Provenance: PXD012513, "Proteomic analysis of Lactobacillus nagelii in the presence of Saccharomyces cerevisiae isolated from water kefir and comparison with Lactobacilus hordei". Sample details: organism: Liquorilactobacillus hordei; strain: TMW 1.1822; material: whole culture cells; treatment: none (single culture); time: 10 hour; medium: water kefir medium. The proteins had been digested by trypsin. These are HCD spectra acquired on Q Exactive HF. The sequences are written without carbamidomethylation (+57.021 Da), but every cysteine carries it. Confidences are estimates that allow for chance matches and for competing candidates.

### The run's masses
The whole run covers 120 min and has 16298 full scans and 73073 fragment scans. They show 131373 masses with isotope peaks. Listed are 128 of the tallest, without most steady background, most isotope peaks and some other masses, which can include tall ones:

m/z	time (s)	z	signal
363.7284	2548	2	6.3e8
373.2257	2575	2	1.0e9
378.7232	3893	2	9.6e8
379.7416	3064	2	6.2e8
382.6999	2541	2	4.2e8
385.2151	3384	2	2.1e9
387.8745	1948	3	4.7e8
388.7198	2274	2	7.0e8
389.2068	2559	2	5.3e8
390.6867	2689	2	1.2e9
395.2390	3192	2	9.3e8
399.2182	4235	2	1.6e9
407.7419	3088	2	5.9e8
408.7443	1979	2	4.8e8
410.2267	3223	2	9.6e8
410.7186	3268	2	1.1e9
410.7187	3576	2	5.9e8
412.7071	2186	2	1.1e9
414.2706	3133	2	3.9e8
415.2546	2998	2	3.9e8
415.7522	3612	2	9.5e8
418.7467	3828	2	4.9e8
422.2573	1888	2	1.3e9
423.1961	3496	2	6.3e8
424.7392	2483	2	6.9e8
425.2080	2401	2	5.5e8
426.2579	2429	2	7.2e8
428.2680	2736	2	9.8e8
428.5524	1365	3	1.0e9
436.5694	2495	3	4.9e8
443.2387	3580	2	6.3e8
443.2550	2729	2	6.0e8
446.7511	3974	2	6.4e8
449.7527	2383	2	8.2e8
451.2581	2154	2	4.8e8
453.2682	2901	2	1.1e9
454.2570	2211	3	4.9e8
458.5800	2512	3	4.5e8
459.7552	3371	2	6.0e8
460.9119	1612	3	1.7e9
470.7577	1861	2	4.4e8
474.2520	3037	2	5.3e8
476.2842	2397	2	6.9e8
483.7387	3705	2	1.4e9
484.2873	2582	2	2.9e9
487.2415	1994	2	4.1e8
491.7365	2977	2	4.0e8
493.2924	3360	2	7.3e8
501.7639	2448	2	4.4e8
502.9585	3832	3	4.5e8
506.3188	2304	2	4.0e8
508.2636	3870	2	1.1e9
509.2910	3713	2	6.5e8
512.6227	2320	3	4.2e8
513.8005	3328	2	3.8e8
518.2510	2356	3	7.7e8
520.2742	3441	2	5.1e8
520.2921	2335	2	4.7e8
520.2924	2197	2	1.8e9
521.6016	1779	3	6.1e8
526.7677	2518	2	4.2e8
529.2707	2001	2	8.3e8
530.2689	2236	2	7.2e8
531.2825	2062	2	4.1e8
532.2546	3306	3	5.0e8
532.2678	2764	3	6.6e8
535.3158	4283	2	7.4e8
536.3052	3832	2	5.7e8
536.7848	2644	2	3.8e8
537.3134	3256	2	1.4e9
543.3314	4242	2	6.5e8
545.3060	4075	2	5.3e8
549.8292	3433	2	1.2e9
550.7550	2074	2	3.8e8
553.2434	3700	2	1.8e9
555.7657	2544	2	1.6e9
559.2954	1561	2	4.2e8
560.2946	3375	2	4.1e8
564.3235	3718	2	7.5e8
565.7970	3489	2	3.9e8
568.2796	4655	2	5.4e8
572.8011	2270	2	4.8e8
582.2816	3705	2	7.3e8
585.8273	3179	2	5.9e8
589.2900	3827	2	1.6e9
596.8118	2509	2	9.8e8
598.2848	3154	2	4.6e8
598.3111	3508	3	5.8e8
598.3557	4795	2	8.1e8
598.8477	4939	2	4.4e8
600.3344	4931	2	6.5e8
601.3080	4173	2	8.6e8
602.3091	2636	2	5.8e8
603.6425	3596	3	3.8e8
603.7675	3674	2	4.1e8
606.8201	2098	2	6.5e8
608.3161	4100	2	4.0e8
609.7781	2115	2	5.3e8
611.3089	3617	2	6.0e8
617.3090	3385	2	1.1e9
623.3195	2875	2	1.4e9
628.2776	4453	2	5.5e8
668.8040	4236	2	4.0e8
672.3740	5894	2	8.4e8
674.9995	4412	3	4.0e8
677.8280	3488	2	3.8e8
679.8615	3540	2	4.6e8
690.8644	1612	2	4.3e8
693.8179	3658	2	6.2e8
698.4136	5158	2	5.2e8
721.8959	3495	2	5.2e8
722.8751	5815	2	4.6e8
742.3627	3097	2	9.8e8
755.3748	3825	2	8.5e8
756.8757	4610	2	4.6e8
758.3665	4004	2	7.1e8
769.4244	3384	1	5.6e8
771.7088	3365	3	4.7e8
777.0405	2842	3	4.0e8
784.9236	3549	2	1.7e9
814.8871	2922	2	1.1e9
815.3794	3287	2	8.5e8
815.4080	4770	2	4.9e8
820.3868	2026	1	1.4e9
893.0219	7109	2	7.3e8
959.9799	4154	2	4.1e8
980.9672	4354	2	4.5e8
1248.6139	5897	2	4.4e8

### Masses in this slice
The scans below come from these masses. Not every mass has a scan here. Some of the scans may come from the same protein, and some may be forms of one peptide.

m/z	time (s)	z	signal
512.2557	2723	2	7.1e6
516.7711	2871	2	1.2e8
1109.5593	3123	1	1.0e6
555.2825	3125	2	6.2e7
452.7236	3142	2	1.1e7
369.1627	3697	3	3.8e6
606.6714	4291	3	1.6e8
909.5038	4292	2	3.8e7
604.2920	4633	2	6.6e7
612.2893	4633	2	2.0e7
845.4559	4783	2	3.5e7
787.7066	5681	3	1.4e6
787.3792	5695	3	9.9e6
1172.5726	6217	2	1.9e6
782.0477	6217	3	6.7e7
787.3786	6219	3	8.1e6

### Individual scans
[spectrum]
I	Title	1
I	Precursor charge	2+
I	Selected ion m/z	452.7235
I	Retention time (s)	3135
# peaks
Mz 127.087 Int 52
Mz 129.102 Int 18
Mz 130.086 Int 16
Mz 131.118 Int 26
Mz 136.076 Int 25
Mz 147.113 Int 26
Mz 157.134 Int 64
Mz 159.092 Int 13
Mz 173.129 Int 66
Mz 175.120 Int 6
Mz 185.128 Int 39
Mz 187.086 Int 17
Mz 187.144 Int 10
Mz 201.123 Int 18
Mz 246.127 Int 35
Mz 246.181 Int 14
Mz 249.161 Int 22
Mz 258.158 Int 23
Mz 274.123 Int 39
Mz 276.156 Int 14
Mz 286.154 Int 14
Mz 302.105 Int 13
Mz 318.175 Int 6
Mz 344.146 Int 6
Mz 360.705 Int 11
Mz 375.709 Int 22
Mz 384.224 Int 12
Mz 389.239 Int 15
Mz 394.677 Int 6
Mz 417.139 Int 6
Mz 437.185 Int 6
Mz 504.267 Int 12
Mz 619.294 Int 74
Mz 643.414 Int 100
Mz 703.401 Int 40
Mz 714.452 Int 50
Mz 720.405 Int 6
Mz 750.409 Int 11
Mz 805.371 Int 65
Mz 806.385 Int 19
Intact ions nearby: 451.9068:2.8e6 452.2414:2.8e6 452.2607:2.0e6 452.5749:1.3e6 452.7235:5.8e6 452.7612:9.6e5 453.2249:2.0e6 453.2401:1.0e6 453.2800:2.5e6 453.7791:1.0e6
Annotated peaks:
619.29	y5
805.37	y6
147.11	y1
258.16	a2
129.10	y1-H2O
130.09	y1-NH3
389.24	y3
276.16	y2
286.15	b2
159.09	imm W
504.27	y4
394.68	y6-NH3++
417.14	int. WDD
344.15	int. DDI
Suggested sequence: VWDDIEK - 0.99
Protein: 30S ribosomal protein S1 (BSQ49_06375, A0A3S6QPJ1, Liquorilactobacillus hordei)

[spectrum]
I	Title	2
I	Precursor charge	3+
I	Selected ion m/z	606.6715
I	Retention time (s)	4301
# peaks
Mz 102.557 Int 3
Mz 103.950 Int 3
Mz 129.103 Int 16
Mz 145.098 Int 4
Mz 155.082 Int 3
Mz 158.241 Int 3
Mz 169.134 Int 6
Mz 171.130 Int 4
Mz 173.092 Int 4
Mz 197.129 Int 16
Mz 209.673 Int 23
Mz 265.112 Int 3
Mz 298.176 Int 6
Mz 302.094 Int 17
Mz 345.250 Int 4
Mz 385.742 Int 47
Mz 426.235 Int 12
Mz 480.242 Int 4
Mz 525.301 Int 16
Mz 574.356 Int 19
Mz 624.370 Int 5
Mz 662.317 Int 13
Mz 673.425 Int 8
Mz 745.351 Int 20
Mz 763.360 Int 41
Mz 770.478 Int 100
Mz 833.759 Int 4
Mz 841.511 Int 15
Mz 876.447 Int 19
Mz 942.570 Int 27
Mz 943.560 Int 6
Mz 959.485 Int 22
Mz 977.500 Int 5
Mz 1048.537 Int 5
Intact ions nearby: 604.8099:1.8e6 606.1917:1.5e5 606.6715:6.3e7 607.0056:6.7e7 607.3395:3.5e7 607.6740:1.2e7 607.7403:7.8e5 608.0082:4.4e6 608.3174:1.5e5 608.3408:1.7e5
Annotated peaks:
770.48	y7
385.74	y7++
763.36	b7
942.57	y9
959.49	b9-H2O
745.35	b7-H2O
876.45	b8
574.36	y5
525.30	int. PVTQV
197.13	int. PV
129.10	y1-H2O
841.51	y8
662.32	b6
426.24	int. PVTQ
673.43	y6
298.18	int. PVT
169.13	int. PV-CO
624.37	int. PVTQVV
977.50	b9
1048.54	b10
145.10	int. TA-CO
480.24	b9-H2O++
345.25	y3
173.09	int. TA
155.08	int. TA-H2O
Suggested sequence: KFEAGETITAPVTQVVK - 0.99
Protein: 30S ribosomal protein S1 (BSQ49_06375, A0A3S6QPJ1, Liquorilactobacillus hordei)

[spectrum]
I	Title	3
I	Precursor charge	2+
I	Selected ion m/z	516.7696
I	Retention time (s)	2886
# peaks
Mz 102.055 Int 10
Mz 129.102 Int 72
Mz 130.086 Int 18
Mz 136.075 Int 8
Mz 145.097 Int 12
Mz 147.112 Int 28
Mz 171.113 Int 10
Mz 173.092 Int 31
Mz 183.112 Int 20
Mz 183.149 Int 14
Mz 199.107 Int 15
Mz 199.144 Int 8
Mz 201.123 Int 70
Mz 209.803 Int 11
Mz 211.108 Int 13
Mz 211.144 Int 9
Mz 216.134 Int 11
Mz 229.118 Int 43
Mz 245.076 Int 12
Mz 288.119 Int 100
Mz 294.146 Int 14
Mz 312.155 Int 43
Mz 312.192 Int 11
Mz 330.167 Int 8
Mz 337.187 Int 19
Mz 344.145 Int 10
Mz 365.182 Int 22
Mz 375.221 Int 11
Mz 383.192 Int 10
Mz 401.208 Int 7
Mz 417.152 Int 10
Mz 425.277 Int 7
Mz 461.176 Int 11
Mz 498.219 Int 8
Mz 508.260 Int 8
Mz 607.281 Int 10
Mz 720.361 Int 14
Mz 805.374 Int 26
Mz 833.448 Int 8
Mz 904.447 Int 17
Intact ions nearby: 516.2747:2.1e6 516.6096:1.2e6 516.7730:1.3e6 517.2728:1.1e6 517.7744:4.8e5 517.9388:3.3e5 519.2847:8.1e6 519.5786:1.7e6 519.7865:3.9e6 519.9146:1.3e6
Annotated peaks:
129.10	y1-H2O
147.11	y1
805.37	y6
130.09	y1-NH3
904.45	y7
102.06	imm E
211.14	b2-NH3
508.26	parent-NH3++
Suggested sequence: KVWDDIEK - 0.90
Protein: 30S ribosomal protein S1 (BSQ49_06375, A0A3S6QPJ1, Liquorilactobacillus hordei)

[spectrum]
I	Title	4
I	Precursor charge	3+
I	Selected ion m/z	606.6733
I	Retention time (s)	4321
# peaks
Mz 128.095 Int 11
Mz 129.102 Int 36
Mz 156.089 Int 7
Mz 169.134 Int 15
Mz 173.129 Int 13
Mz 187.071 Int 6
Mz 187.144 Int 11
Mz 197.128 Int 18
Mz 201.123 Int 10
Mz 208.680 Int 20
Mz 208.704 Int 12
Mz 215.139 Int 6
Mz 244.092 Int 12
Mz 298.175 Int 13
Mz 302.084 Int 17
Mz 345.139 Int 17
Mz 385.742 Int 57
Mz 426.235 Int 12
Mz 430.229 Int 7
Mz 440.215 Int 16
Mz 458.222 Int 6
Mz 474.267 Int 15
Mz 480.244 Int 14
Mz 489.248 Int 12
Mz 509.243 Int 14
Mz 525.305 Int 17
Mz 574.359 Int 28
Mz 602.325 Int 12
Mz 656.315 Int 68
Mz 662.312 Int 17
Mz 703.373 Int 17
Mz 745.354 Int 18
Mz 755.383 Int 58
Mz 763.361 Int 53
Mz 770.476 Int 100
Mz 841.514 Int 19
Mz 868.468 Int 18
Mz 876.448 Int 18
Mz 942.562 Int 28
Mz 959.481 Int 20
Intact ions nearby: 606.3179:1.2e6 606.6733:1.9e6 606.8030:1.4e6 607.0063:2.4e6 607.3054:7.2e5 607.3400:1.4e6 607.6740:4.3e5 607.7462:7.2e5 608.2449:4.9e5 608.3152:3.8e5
Same precursor as scan 2 and at about the same time. Shared peaks include that scan's b6, b7, b8, y5, y7, y7++, y8 and y9.
Annotated peaks:
770.48	y7
385.74	y7++
763.36	b7
129.10	y1-H2O
942.56	y9
574.36	y5
959.48	b9-H2O
841.51	y8
745.35	b7-H2O
197.13	int. PV
876.45	b8
525.31	int. PVTQV
662.31	b6
169.13	int. PV-CO
480.24	b9-H2O++
298.18	int. PVT
173.13	y3++
426.24	int. PVTQ
489.25	b9++
187.14	int. TI-CO
201.12	int. VT
215.14	int. TI
187.07	int. GE
Suggested sequence: KFEAGETITAPVTQVVK - 0.90
Protein: 30S ribosomal protein S1 (BSQ49_06375, A0A3S6QPJ1, Liquorilactobacillus hordei)

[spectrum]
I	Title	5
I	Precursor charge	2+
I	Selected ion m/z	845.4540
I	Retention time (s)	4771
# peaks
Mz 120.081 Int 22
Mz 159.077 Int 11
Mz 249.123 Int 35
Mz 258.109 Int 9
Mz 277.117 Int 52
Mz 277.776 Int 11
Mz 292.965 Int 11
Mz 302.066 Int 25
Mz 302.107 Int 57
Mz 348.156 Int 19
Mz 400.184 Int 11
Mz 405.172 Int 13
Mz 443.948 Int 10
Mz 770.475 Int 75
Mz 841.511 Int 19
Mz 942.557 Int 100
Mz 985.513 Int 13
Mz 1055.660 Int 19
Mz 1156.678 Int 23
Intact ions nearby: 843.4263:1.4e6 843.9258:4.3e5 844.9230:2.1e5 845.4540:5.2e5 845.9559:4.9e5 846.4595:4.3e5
Compared with scan 2, the neutral mass is about 128.10 Da lighter. The peaks in common include scan 2's y7, y8 and y9.
Annotated peaks:
942.56	y9
770.48	y7
277.12	b2
249.12	a2
1156.68	y11
120.08	imm F
841.51	y8
348.16	b3
1055.66	y10
405.17	b4
258.11	int. EAG
Suggested sequence: FEAGETITAPVTQVVK - 0.99
Protein: 30S ribosomal protein S1 (BSQ49_06375, A0A3S6QPJ1, Liquorilactobacillus hordei)

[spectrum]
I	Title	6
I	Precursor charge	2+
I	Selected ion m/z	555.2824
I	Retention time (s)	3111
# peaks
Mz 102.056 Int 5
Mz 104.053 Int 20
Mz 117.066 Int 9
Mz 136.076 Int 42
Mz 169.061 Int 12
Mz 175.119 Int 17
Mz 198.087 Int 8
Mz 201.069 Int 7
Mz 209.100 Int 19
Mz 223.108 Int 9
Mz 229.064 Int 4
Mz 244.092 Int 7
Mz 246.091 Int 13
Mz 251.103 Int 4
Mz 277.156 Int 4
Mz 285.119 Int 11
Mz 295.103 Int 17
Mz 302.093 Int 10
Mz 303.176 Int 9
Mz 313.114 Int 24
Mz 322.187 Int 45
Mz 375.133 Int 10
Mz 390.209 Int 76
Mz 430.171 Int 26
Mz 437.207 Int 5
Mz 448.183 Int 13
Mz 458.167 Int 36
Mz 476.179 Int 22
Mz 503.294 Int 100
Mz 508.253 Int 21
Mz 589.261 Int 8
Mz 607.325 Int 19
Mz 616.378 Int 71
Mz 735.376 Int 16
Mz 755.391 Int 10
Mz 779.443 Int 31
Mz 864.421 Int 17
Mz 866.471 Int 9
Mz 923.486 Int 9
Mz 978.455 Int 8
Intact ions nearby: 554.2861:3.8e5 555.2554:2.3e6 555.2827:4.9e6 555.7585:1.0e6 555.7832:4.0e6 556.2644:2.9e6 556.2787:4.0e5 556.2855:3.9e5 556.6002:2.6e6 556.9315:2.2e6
Annotated peaks:
503.29	y4
390.21	y3
616.38	y5
136.08	imm Y
779.44	y6
313.11	b4-H2O
476.18	b5-H2O
175.12	y1
169.06	b2-H2O
303.18	y2
923.49	y8
223.11	int. SY-CO
866.47	y7
589.26	b6-H2O
244.09	b3
102.06	a1
277.16	int. YL
251.10	int. SY
Suggested sequence: EGGSYLLSQR - 0.99
Protein: 30S ribosomal protein S1 (BSQ49_06375, A0A3S6QPJ1, Liquorilactobacillus hordei)

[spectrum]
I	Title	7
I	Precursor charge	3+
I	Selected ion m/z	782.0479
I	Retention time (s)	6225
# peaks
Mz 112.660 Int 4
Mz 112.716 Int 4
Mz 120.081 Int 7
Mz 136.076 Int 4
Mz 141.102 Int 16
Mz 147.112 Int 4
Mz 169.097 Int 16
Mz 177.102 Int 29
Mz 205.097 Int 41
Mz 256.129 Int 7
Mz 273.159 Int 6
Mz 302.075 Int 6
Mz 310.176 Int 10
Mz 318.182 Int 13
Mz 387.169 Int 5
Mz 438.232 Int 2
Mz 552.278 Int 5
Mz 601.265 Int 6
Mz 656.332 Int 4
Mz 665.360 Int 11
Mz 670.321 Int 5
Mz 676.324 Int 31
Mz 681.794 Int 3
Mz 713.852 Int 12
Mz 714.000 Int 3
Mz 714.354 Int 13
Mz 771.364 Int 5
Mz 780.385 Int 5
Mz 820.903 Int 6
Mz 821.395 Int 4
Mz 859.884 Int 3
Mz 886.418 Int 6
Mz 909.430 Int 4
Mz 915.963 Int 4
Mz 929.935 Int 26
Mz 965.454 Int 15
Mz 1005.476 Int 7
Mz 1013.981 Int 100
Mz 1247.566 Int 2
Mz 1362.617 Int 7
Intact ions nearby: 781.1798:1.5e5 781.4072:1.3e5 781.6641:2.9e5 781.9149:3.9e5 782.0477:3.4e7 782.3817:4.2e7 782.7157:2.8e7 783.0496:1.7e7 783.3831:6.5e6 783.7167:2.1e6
Annotated peaks:
1013.98	y17++
205.10	b2
676.32	y17+++
177.10	a2
929.94	y15++
141.10	int. PA-CO
169.10	int. PA
965.45	y16++
318.18	b3
714.35	y11++ M+1
713.85	y11++
665.36	y5
310.18	y2
120.08	imm F
256.13	int. PAS
820.90	y13++
886.42	y14++
601.27	int. PASMVD
552.28	y4
387.17	int. PASM
780.39	y6
771.36	y12++
147.11	y1
909.43	y7
656.33	y10++
136.08	imm Y
438.23	y3
Suggested sequence: GFIPASMVDDRFVEDLNQYK - 0.99
Protein: 30S ribosomal protein S1 (BSQ49_06375, A0A3S6QPJ1, Liquorilactobacillus hordei)

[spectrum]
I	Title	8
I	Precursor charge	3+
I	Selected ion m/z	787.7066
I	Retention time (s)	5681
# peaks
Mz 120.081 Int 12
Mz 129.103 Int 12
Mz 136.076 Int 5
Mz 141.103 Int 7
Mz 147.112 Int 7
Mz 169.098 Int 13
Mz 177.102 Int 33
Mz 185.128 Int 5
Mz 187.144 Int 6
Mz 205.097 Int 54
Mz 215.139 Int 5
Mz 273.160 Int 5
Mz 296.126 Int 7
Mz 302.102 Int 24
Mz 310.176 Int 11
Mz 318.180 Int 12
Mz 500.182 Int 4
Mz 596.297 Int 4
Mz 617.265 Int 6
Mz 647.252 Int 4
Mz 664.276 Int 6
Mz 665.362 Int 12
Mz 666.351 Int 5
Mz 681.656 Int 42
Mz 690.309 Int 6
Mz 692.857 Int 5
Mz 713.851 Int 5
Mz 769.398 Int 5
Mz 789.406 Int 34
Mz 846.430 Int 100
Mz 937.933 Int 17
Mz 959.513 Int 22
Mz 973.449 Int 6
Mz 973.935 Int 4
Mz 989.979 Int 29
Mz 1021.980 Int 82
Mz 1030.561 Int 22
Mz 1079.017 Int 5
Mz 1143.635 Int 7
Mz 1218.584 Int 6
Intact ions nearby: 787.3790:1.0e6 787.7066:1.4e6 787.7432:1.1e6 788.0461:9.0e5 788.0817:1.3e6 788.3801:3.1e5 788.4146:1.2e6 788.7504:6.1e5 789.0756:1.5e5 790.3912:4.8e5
Annotated peaks:
1021.98	y17++
205.10	b2
681.66	y17+++
177.10	a2
989.98	y17-CH4SO++
937.93	y15++
665.36	y5
318.18	b3
120.08	imm F
129.10	y1-H2O
310.18	y2
147.11	y1
973.45	y16++
136.08	imm Y
713.85	y11++
Suggested sequence: GFIPASM[Oxidation]VDDRFVEDLNQYK at M+1 - 0.80
Protein: 30S ribosomal protein S1 (BSQ49_06375, A0A3S6QPJ1, Liquorilactobacillus hordei), if the peptide is right

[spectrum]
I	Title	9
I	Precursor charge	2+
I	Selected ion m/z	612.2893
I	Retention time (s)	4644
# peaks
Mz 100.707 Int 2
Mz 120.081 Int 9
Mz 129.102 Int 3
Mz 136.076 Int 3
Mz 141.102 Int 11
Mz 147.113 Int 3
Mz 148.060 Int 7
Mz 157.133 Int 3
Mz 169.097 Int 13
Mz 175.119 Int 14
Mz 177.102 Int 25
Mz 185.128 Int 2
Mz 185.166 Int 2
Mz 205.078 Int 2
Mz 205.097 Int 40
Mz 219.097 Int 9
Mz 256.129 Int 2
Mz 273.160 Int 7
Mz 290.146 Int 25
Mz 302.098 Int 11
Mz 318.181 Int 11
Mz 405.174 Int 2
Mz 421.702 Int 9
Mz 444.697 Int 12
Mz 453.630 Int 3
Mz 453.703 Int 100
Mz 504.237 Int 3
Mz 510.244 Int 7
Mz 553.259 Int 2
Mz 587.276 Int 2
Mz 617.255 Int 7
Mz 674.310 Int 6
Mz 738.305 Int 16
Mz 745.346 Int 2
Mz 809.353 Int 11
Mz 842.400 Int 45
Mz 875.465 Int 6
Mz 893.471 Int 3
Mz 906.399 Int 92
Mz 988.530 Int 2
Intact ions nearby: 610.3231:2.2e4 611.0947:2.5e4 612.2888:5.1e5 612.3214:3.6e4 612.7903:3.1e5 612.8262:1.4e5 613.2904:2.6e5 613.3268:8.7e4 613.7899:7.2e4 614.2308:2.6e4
Against scan 7, the neutral mass is about 1120.56 Da lighter. Shared peaks include that scan's b2 and b3. Shifted by that mass, divided by the ion's charge: that scan's y17++ to 453.70 (y8++ here).
Annotated peaks:
453.70	y8++
906.40	y8
842.40	y8-CH4SO
205.10	b2
290.15	y2
177.10	a2
738.31	y6
175.12	y1
169.10	int. PA
444.70	y8-H2O++
809.35	y7
318.18	b3
141.10	int. PA-CO
421.70	y8-CH4SO++
120.08	imm F
510.24	y9++
674.31	y6-CH4SO
504.24	y4
256.13	int. PAS
745.35	y7-CH4SO
405.17	y3
587.28	y5-CH4SO
Suggested sequence: GFIPASM[Oxidation]VDDR - 0.99
Protein: 30S ribosomal protein S1 (BSQ49_06375, A0A3S6QPJ1, Liquorilactobacillus hordei)

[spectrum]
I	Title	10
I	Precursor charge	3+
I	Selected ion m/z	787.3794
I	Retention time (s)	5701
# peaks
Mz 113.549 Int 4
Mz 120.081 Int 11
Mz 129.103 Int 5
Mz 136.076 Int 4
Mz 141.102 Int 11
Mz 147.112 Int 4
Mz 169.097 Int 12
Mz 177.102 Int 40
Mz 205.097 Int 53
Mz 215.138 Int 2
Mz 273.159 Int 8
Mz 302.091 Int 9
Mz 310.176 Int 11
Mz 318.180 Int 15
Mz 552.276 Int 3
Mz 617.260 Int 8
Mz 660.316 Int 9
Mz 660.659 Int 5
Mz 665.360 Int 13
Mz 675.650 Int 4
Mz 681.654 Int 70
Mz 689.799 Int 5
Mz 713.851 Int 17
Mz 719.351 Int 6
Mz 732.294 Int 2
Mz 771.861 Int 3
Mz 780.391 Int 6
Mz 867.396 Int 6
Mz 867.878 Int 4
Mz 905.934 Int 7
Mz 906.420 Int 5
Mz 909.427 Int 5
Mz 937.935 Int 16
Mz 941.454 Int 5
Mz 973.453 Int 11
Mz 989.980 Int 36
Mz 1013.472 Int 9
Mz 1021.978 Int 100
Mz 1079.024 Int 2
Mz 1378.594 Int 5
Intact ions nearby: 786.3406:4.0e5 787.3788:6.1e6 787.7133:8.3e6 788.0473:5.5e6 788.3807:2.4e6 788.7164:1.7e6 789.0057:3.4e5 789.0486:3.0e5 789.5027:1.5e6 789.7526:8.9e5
Compared with scan 7, this peptide measures about 15.99 Da heavier. Recurring here: scan 7's b3, y1, y2, y4, y5, y6, y7 and y11++. Shifted by that mass, divided by the ion's charge: scan 7's y15++ to 937.94, y16++ to 973.45, y17++ to 1021.98, y17+++ to 681.65.
Annotated peaks:
1021.98	y17++
681.65	y17+++
205.10	b2
177.10	a2
989.98	y17-CH4SO++
713.85	y11++
937.94	y15++
318.18	b3
665.36	y5
169.10	int. PA
141.10	int. PA-CO
310.18	y2
120.08	imm F
973.45	y16++
1013.47	y17-NH3++
617.26	int. PASM[Oxidation]VD
905.93	y15-CH4SO++
719.35	y18+++
780.39	y6
909.43	y7
941.45	y16-CH4SO++
129.10	y1-H2O
136.08	imm Y
147.11	y1
552.28	y4
Suggested sequence: GFIPASM[Oxidation]VDDRFVEDLNQYK - 0.99
Protein: 30S ribosomal protein S1 (BSQ49_06375, A0A3S6QPJ1, Liquorilactobacillus hordei)

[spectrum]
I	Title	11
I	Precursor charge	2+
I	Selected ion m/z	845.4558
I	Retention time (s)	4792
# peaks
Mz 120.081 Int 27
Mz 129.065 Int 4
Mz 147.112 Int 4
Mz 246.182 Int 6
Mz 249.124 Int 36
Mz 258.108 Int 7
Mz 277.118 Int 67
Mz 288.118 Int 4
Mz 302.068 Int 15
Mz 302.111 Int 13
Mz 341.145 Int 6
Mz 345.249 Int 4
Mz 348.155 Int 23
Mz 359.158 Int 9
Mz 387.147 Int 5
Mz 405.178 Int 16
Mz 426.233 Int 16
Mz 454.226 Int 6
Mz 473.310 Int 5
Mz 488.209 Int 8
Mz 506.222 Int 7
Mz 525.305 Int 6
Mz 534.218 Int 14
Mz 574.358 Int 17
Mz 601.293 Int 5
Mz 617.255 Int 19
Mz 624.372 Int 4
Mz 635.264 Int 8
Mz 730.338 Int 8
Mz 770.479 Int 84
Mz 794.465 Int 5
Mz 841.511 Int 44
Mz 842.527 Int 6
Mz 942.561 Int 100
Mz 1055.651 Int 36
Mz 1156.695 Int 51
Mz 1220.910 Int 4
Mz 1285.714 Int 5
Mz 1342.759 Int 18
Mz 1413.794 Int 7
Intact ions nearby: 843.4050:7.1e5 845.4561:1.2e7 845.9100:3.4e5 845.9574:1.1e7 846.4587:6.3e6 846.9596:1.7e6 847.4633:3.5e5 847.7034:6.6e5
Same precursor as scan 5 and at about the same time. The peaks in common include that scan's b2, b3, b4, y7, y8, y9, y10 and y11.
Annotated peaks:
942.56	y9
770.48	y7
277.12	b2
1156.70	y11
841.51	y8
1055.65	y10
249.12	a2
120.08	imm F
348.16	b3
617.26	b6-H2O
1342.76	y13
574.36	y5
405.18	b4
426.23	int. PVTQ
534.22	b5
359.16	int. AGET
635.26	b6
730.34	b7-H2O
1413.79	y14
506.22	a5
258.11	int. EAG
525.31	int. PVTQV
246.18	y2
473.31	y4
624.37	int. PVTQVV
345.25	y3
129.07	int. AG
147.11	y1
288.12	int. GET
Suggested sequence: FEAGETITAPVTQVVK - 0.99
Protein: 30S ribosomal protein S1 (BSQ49_06375, A0A3S6QPJ1, Liquorilactobacillus hordei)

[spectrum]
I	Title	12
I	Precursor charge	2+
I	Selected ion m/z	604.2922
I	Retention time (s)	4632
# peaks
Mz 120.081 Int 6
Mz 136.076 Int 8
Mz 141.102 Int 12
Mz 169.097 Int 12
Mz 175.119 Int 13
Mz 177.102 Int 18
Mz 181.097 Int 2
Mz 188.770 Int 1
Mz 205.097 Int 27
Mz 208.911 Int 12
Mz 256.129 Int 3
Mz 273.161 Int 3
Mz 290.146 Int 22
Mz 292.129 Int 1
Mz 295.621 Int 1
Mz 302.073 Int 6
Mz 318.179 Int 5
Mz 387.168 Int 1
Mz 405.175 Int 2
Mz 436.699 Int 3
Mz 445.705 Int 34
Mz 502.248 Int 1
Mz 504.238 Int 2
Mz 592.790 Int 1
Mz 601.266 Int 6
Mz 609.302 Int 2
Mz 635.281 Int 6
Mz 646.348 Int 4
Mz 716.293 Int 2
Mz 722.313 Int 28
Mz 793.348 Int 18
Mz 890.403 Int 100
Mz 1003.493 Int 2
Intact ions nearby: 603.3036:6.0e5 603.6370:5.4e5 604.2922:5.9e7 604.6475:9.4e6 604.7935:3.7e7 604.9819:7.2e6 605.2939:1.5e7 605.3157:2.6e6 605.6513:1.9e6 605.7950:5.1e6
Against scan 9, the neutral mass is about 15.99 Da lighter. The peaks in common include scan 9's b2, b3, y1, y2, y3 and y4. Shifted by that mass, divided by the ion's charge: that scan's y6 to 722.31, y7 to 793.35, y8 to 890.40, y8++ to 445.71, y9++ to 502.25.
Annotated peaks:
890.40	y8
445.71	y8++
722.31	y6
205.10	b2
290.15	y2
177.10	a2
793.35	y7
175.12	y1
169.10	int. PA
141.10	int. PA-CO
635.28	y5
120.08	imm F
601.27	int. PASMVD
318.18	b3
436.70	y8-H2O++
256.13	int. PAS
1003.49	y9
504.24	y4
405.18	y3
502.25	y9++
387.17	int. PASM
Suggested sequence: GFIPASMVDDR - 0.99
Protein: 30S ribosomal protein S1 (BSQ49_06375, A0A3S6QPJ1, Liquorilactobacillus hordei)

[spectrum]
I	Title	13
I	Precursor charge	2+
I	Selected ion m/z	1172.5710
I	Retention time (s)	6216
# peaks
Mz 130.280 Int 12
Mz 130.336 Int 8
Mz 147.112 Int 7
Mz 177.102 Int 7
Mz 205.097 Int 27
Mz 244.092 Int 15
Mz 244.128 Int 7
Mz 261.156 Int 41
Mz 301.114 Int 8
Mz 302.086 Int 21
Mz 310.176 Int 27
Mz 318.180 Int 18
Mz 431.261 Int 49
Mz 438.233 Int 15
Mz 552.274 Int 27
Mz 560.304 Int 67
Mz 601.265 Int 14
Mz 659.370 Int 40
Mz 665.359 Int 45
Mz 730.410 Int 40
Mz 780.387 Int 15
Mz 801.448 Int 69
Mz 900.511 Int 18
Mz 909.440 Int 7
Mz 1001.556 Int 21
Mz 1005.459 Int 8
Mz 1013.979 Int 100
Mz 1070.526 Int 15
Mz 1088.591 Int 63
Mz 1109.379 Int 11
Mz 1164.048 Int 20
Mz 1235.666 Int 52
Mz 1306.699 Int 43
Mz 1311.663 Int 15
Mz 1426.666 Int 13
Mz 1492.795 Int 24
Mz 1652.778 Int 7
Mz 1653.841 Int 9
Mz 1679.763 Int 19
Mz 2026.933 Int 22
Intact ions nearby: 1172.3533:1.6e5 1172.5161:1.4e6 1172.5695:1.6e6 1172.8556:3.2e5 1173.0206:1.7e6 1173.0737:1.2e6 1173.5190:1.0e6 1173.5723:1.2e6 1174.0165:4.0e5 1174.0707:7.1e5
The same neutral mass as scan 7, in a different charge state and at about the same time. The peaks in common include that scan's y1, y2, y3, y4, y5, y6, y7 and y17++.
Annotated peaks:
1013.98	y17++
665.36	y5
205.10	b2
310.18	y2
552.27	y4
2026.93	y17
1164.05	parent-NH3++
1679.76	b15
318.18	b3
780.39	y6
1311.66	y10
1070.53	y18++
438.23	y3
601.27	int. PASMVD
1005.46	y17-NH3++
909.44	y7
147.11	y1
177.10	a2
Suggested sequence: GFIPASMVDDRFVEDLNQYK - 0.99
Protein: 30S ribosomal protein S1 (BSQ49_06375, A0A3S6QPJ1, Liquorilactobacillus hordei)

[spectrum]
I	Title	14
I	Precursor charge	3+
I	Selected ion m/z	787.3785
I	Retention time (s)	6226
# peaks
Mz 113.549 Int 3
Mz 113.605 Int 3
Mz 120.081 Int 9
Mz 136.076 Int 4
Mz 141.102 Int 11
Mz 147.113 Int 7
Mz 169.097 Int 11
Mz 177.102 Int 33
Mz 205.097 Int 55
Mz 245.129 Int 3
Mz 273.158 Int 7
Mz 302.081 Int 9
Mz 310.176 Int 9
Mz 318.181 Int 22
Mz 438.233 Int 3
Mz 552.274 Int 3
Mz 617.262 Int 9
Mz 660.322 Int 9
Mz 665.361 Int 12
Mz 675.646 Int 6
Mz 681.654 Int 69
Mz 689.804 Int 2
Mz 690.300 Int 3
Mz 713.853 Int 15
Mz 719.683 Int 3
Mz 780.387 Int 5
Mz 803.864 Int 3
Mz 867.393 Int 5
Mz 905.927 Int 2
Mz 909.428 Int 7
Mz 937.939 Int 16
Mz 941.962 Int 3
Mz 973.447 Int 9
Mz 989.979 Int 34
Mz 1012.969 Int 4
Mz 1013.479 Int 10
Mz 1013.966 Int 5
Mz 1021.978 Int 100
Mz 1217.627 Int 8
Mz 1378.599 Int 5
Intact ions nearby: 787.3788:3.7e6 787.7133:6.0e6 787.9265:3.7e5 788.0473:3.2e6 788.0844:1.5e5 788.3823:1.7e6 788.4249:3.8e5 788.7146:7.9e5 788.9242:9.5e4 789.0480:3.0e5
Same precursor as scan 10, but 9 min later. The peaks in common include that scan's y5, y6, y7, y11++, y15++, y16++, y17++ and y17+++.
Annotated peaks:
1021.98	y17++
681.65	y17+++
205.10	b2
989.98	y17-CH4SO++
177.10	a2
318.18	b3
937.94	y15++
713.85	y11++
665.36	y5
141.10	int. PA-CO
169.10	int. PA
1013.48	y17-H2O++ M+1
617.26	int. PASM[Oxidation]VD
973.45	y16++
310.18	y2
120.08	imm F
909.43	y7
147.11	y1
780.39	y6
136.08	imm Y
1012.97	y17-H2O++
438.23	y3
552.27	y4
905.93	y15-CH4SO++
Suggested sequence: GFIPASM[Oxidation]VDDRFVEDLNQYK - 0.99
Protein: 30S ribosomal protein S1 (BSQ49_06375, A0A3S6QPJ1, Liquorilactobacillus hordei)

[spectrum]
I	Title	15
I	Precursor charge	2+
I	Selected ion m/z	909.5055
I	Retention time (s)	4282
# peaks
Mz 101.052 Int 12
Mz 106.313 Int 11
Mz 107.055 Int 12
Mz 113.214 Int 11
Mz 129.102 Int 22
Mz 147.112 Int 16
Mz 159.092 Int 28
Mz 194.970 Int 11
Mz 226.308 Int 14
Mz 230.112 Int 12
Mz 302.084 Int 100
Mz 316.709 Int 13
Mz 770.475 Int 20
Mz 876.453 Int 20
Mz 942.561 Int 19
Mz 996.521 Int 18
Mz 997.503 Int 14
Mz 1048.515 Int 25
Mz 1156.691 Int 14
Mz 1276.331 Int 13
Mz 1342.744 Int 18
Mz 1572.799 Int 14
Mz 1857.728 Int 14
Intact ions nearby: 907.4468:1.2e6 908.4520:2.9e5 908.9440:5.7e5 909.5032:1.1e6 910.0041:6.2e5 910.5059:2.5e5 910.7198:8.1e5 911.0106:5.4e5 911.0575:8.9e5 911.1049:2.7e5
Same neutral mass as scan 4, in a different charge state. Shared peaks include that scan's b8, y7 and y9.
Annotated peaks:
1048.52	b10
129.10	y1-H2O
876.45	b8
770.48	y7
942.56	y9
1342.74	y13
147.11	y1
1156.69	y11
1572.80	b15
Suggested sequence: KFEAGETITAPVTQVVK - 0.90
Protein: 30S ribosomal protein S1 (BSQ49_06375, A0A3S6QPJ1, Liquorilactobacillus hordei)

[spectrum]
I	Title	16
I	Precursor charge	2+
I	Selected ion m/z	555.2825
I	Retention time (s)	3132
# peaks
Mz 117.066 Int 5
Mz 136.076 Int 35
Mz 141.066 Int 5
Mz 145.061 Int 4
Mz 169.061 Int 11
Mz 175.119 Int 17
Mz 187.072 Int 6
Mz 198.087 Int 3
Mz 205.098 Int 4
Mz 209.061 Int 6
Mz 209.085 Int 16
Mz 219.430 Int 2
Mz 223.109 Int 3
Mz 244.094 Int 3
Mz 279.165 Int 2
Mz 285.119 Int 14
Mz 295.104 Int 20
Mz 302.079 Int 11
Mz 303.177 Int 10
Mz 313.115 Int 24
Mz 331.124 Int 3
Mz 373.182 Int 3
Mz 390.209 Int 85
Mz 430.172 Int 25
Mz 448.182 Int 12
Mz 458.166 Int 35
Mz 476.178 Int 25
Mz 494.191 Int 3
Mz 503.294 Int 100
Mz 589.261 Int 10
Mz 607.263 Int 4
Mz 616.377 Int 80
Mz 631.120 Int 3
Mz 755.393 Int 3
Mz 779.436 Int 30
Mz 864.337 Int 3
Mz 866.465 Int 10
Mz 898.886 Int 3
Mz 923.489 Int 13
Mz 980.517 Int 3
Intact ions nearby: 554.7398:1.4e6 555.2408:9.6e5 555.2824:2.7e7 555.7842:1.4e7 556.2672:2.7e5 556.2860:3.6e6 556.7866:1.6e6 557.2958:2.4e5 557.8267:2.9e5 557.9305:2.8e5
The same precursor as scan 6 and at about the same time. Shared peaks include scan 6's y1, y2, y3, y4, y5, y6, y7 and y8.
Annotated peaks:
503.29	y4
390.21	y3
616.38	y5
136.08	imm Y
779.44	y6
476.18	b5-H2O
313.12	b4-H2O
175.12	y1
923.49	y8
169.06	b2-H2O
303.18	y2
589.26	b6-H2O
866.47	y7
187.07	b2
117.07	int. GS-CO
607.26	b6
145.06	int. GS
980.52	y9
373.18	y3-NH3
331.12	b4
494.19	b5
244.09	b3
Suggested sequence: EGGSYLLSQR - 0.99
Protein: 30S ribosomal protein S1 (BSQ49_06375, A0A3S6QPJ1, Liquorilactobacillus hordei)

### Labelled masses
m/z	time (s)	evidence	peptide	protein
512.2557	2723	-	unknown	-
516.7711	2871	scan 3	KVWDDIEK	30S ribosomal protein S1 (A0A3S6QPJ1)
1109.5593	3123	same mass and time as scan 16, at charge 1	EGGSYLLSQR	30S ribosomal protein S1 (A0A3S6QPJ1)
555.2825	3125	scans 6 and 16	EGGSYLLSQR	30S ribosomal protein S1 (A0A3S6QPJ1)
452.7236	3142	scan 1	VWDDIEK	30S ribosomal protein S1 (A0A3S6QPJ1)
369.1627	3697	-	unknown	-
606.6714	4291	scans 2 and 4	KFEAGETITAPVTQVVK	30S ribosomal protein S1 (A0A3S6QPJ1)
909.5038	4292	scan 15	KFEAGETITAPVTQVVK	30S ribosomal protein S1 (A0A3S6QPJ1)
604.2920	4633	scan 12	GFIPASMVDDR	30S ribosomal protein S1 (A0A3S6QPJ1)
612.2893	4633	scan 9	GFIPASM[Oxidation]VDDR	30S ribosomal protein S1 (A0A3S6QPJ1)
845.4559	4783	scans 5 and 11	FEAGETITAPVTQVVK	30S ribosomal protein S1 (A0A3S6QPJ1)
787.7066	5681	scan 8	GFIPASM[Oxidation]VDDRFVEDLNQYK at M+1 (uncertain)	30S ribosomal protein S1 (A0A3S6QPJ1), if the peptide is right
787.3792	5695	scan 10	GFIPASM[Oxidation]VDDRFVEDLNQYK	30S ribosomal protein S1 (A0A3S6QPJ1)
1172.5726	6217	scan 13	GFIPASMVDDRFVEDLNQYK	30S ribosomal protein S1 (A0A3S6QPJ1)
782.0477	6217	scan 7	GFIPASMVDDRFVEDLNQYK	30S ribosomal protein S1 (A0A3S6QPJ1)
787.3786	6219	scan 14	GFIPASM[Oxidation]VDDRFVEDLNQYK	30S ribosomal protein S1 (A0A3S6QPJ1)

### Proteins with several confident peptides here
- Scans 1, 2, 3, 4, 5, 6, 7, 9, 10, 11, 12, 13, 14, 15 and 16: 7 peptides of 30S ribosomal protein S1 (BSQ49_06375, A0A3S6QPJ1, Liquorilactobacillus hordei). These scans cover residues 88-97, 103-127 and 138-157 of its 401 residues. Scan 8 may belong here too.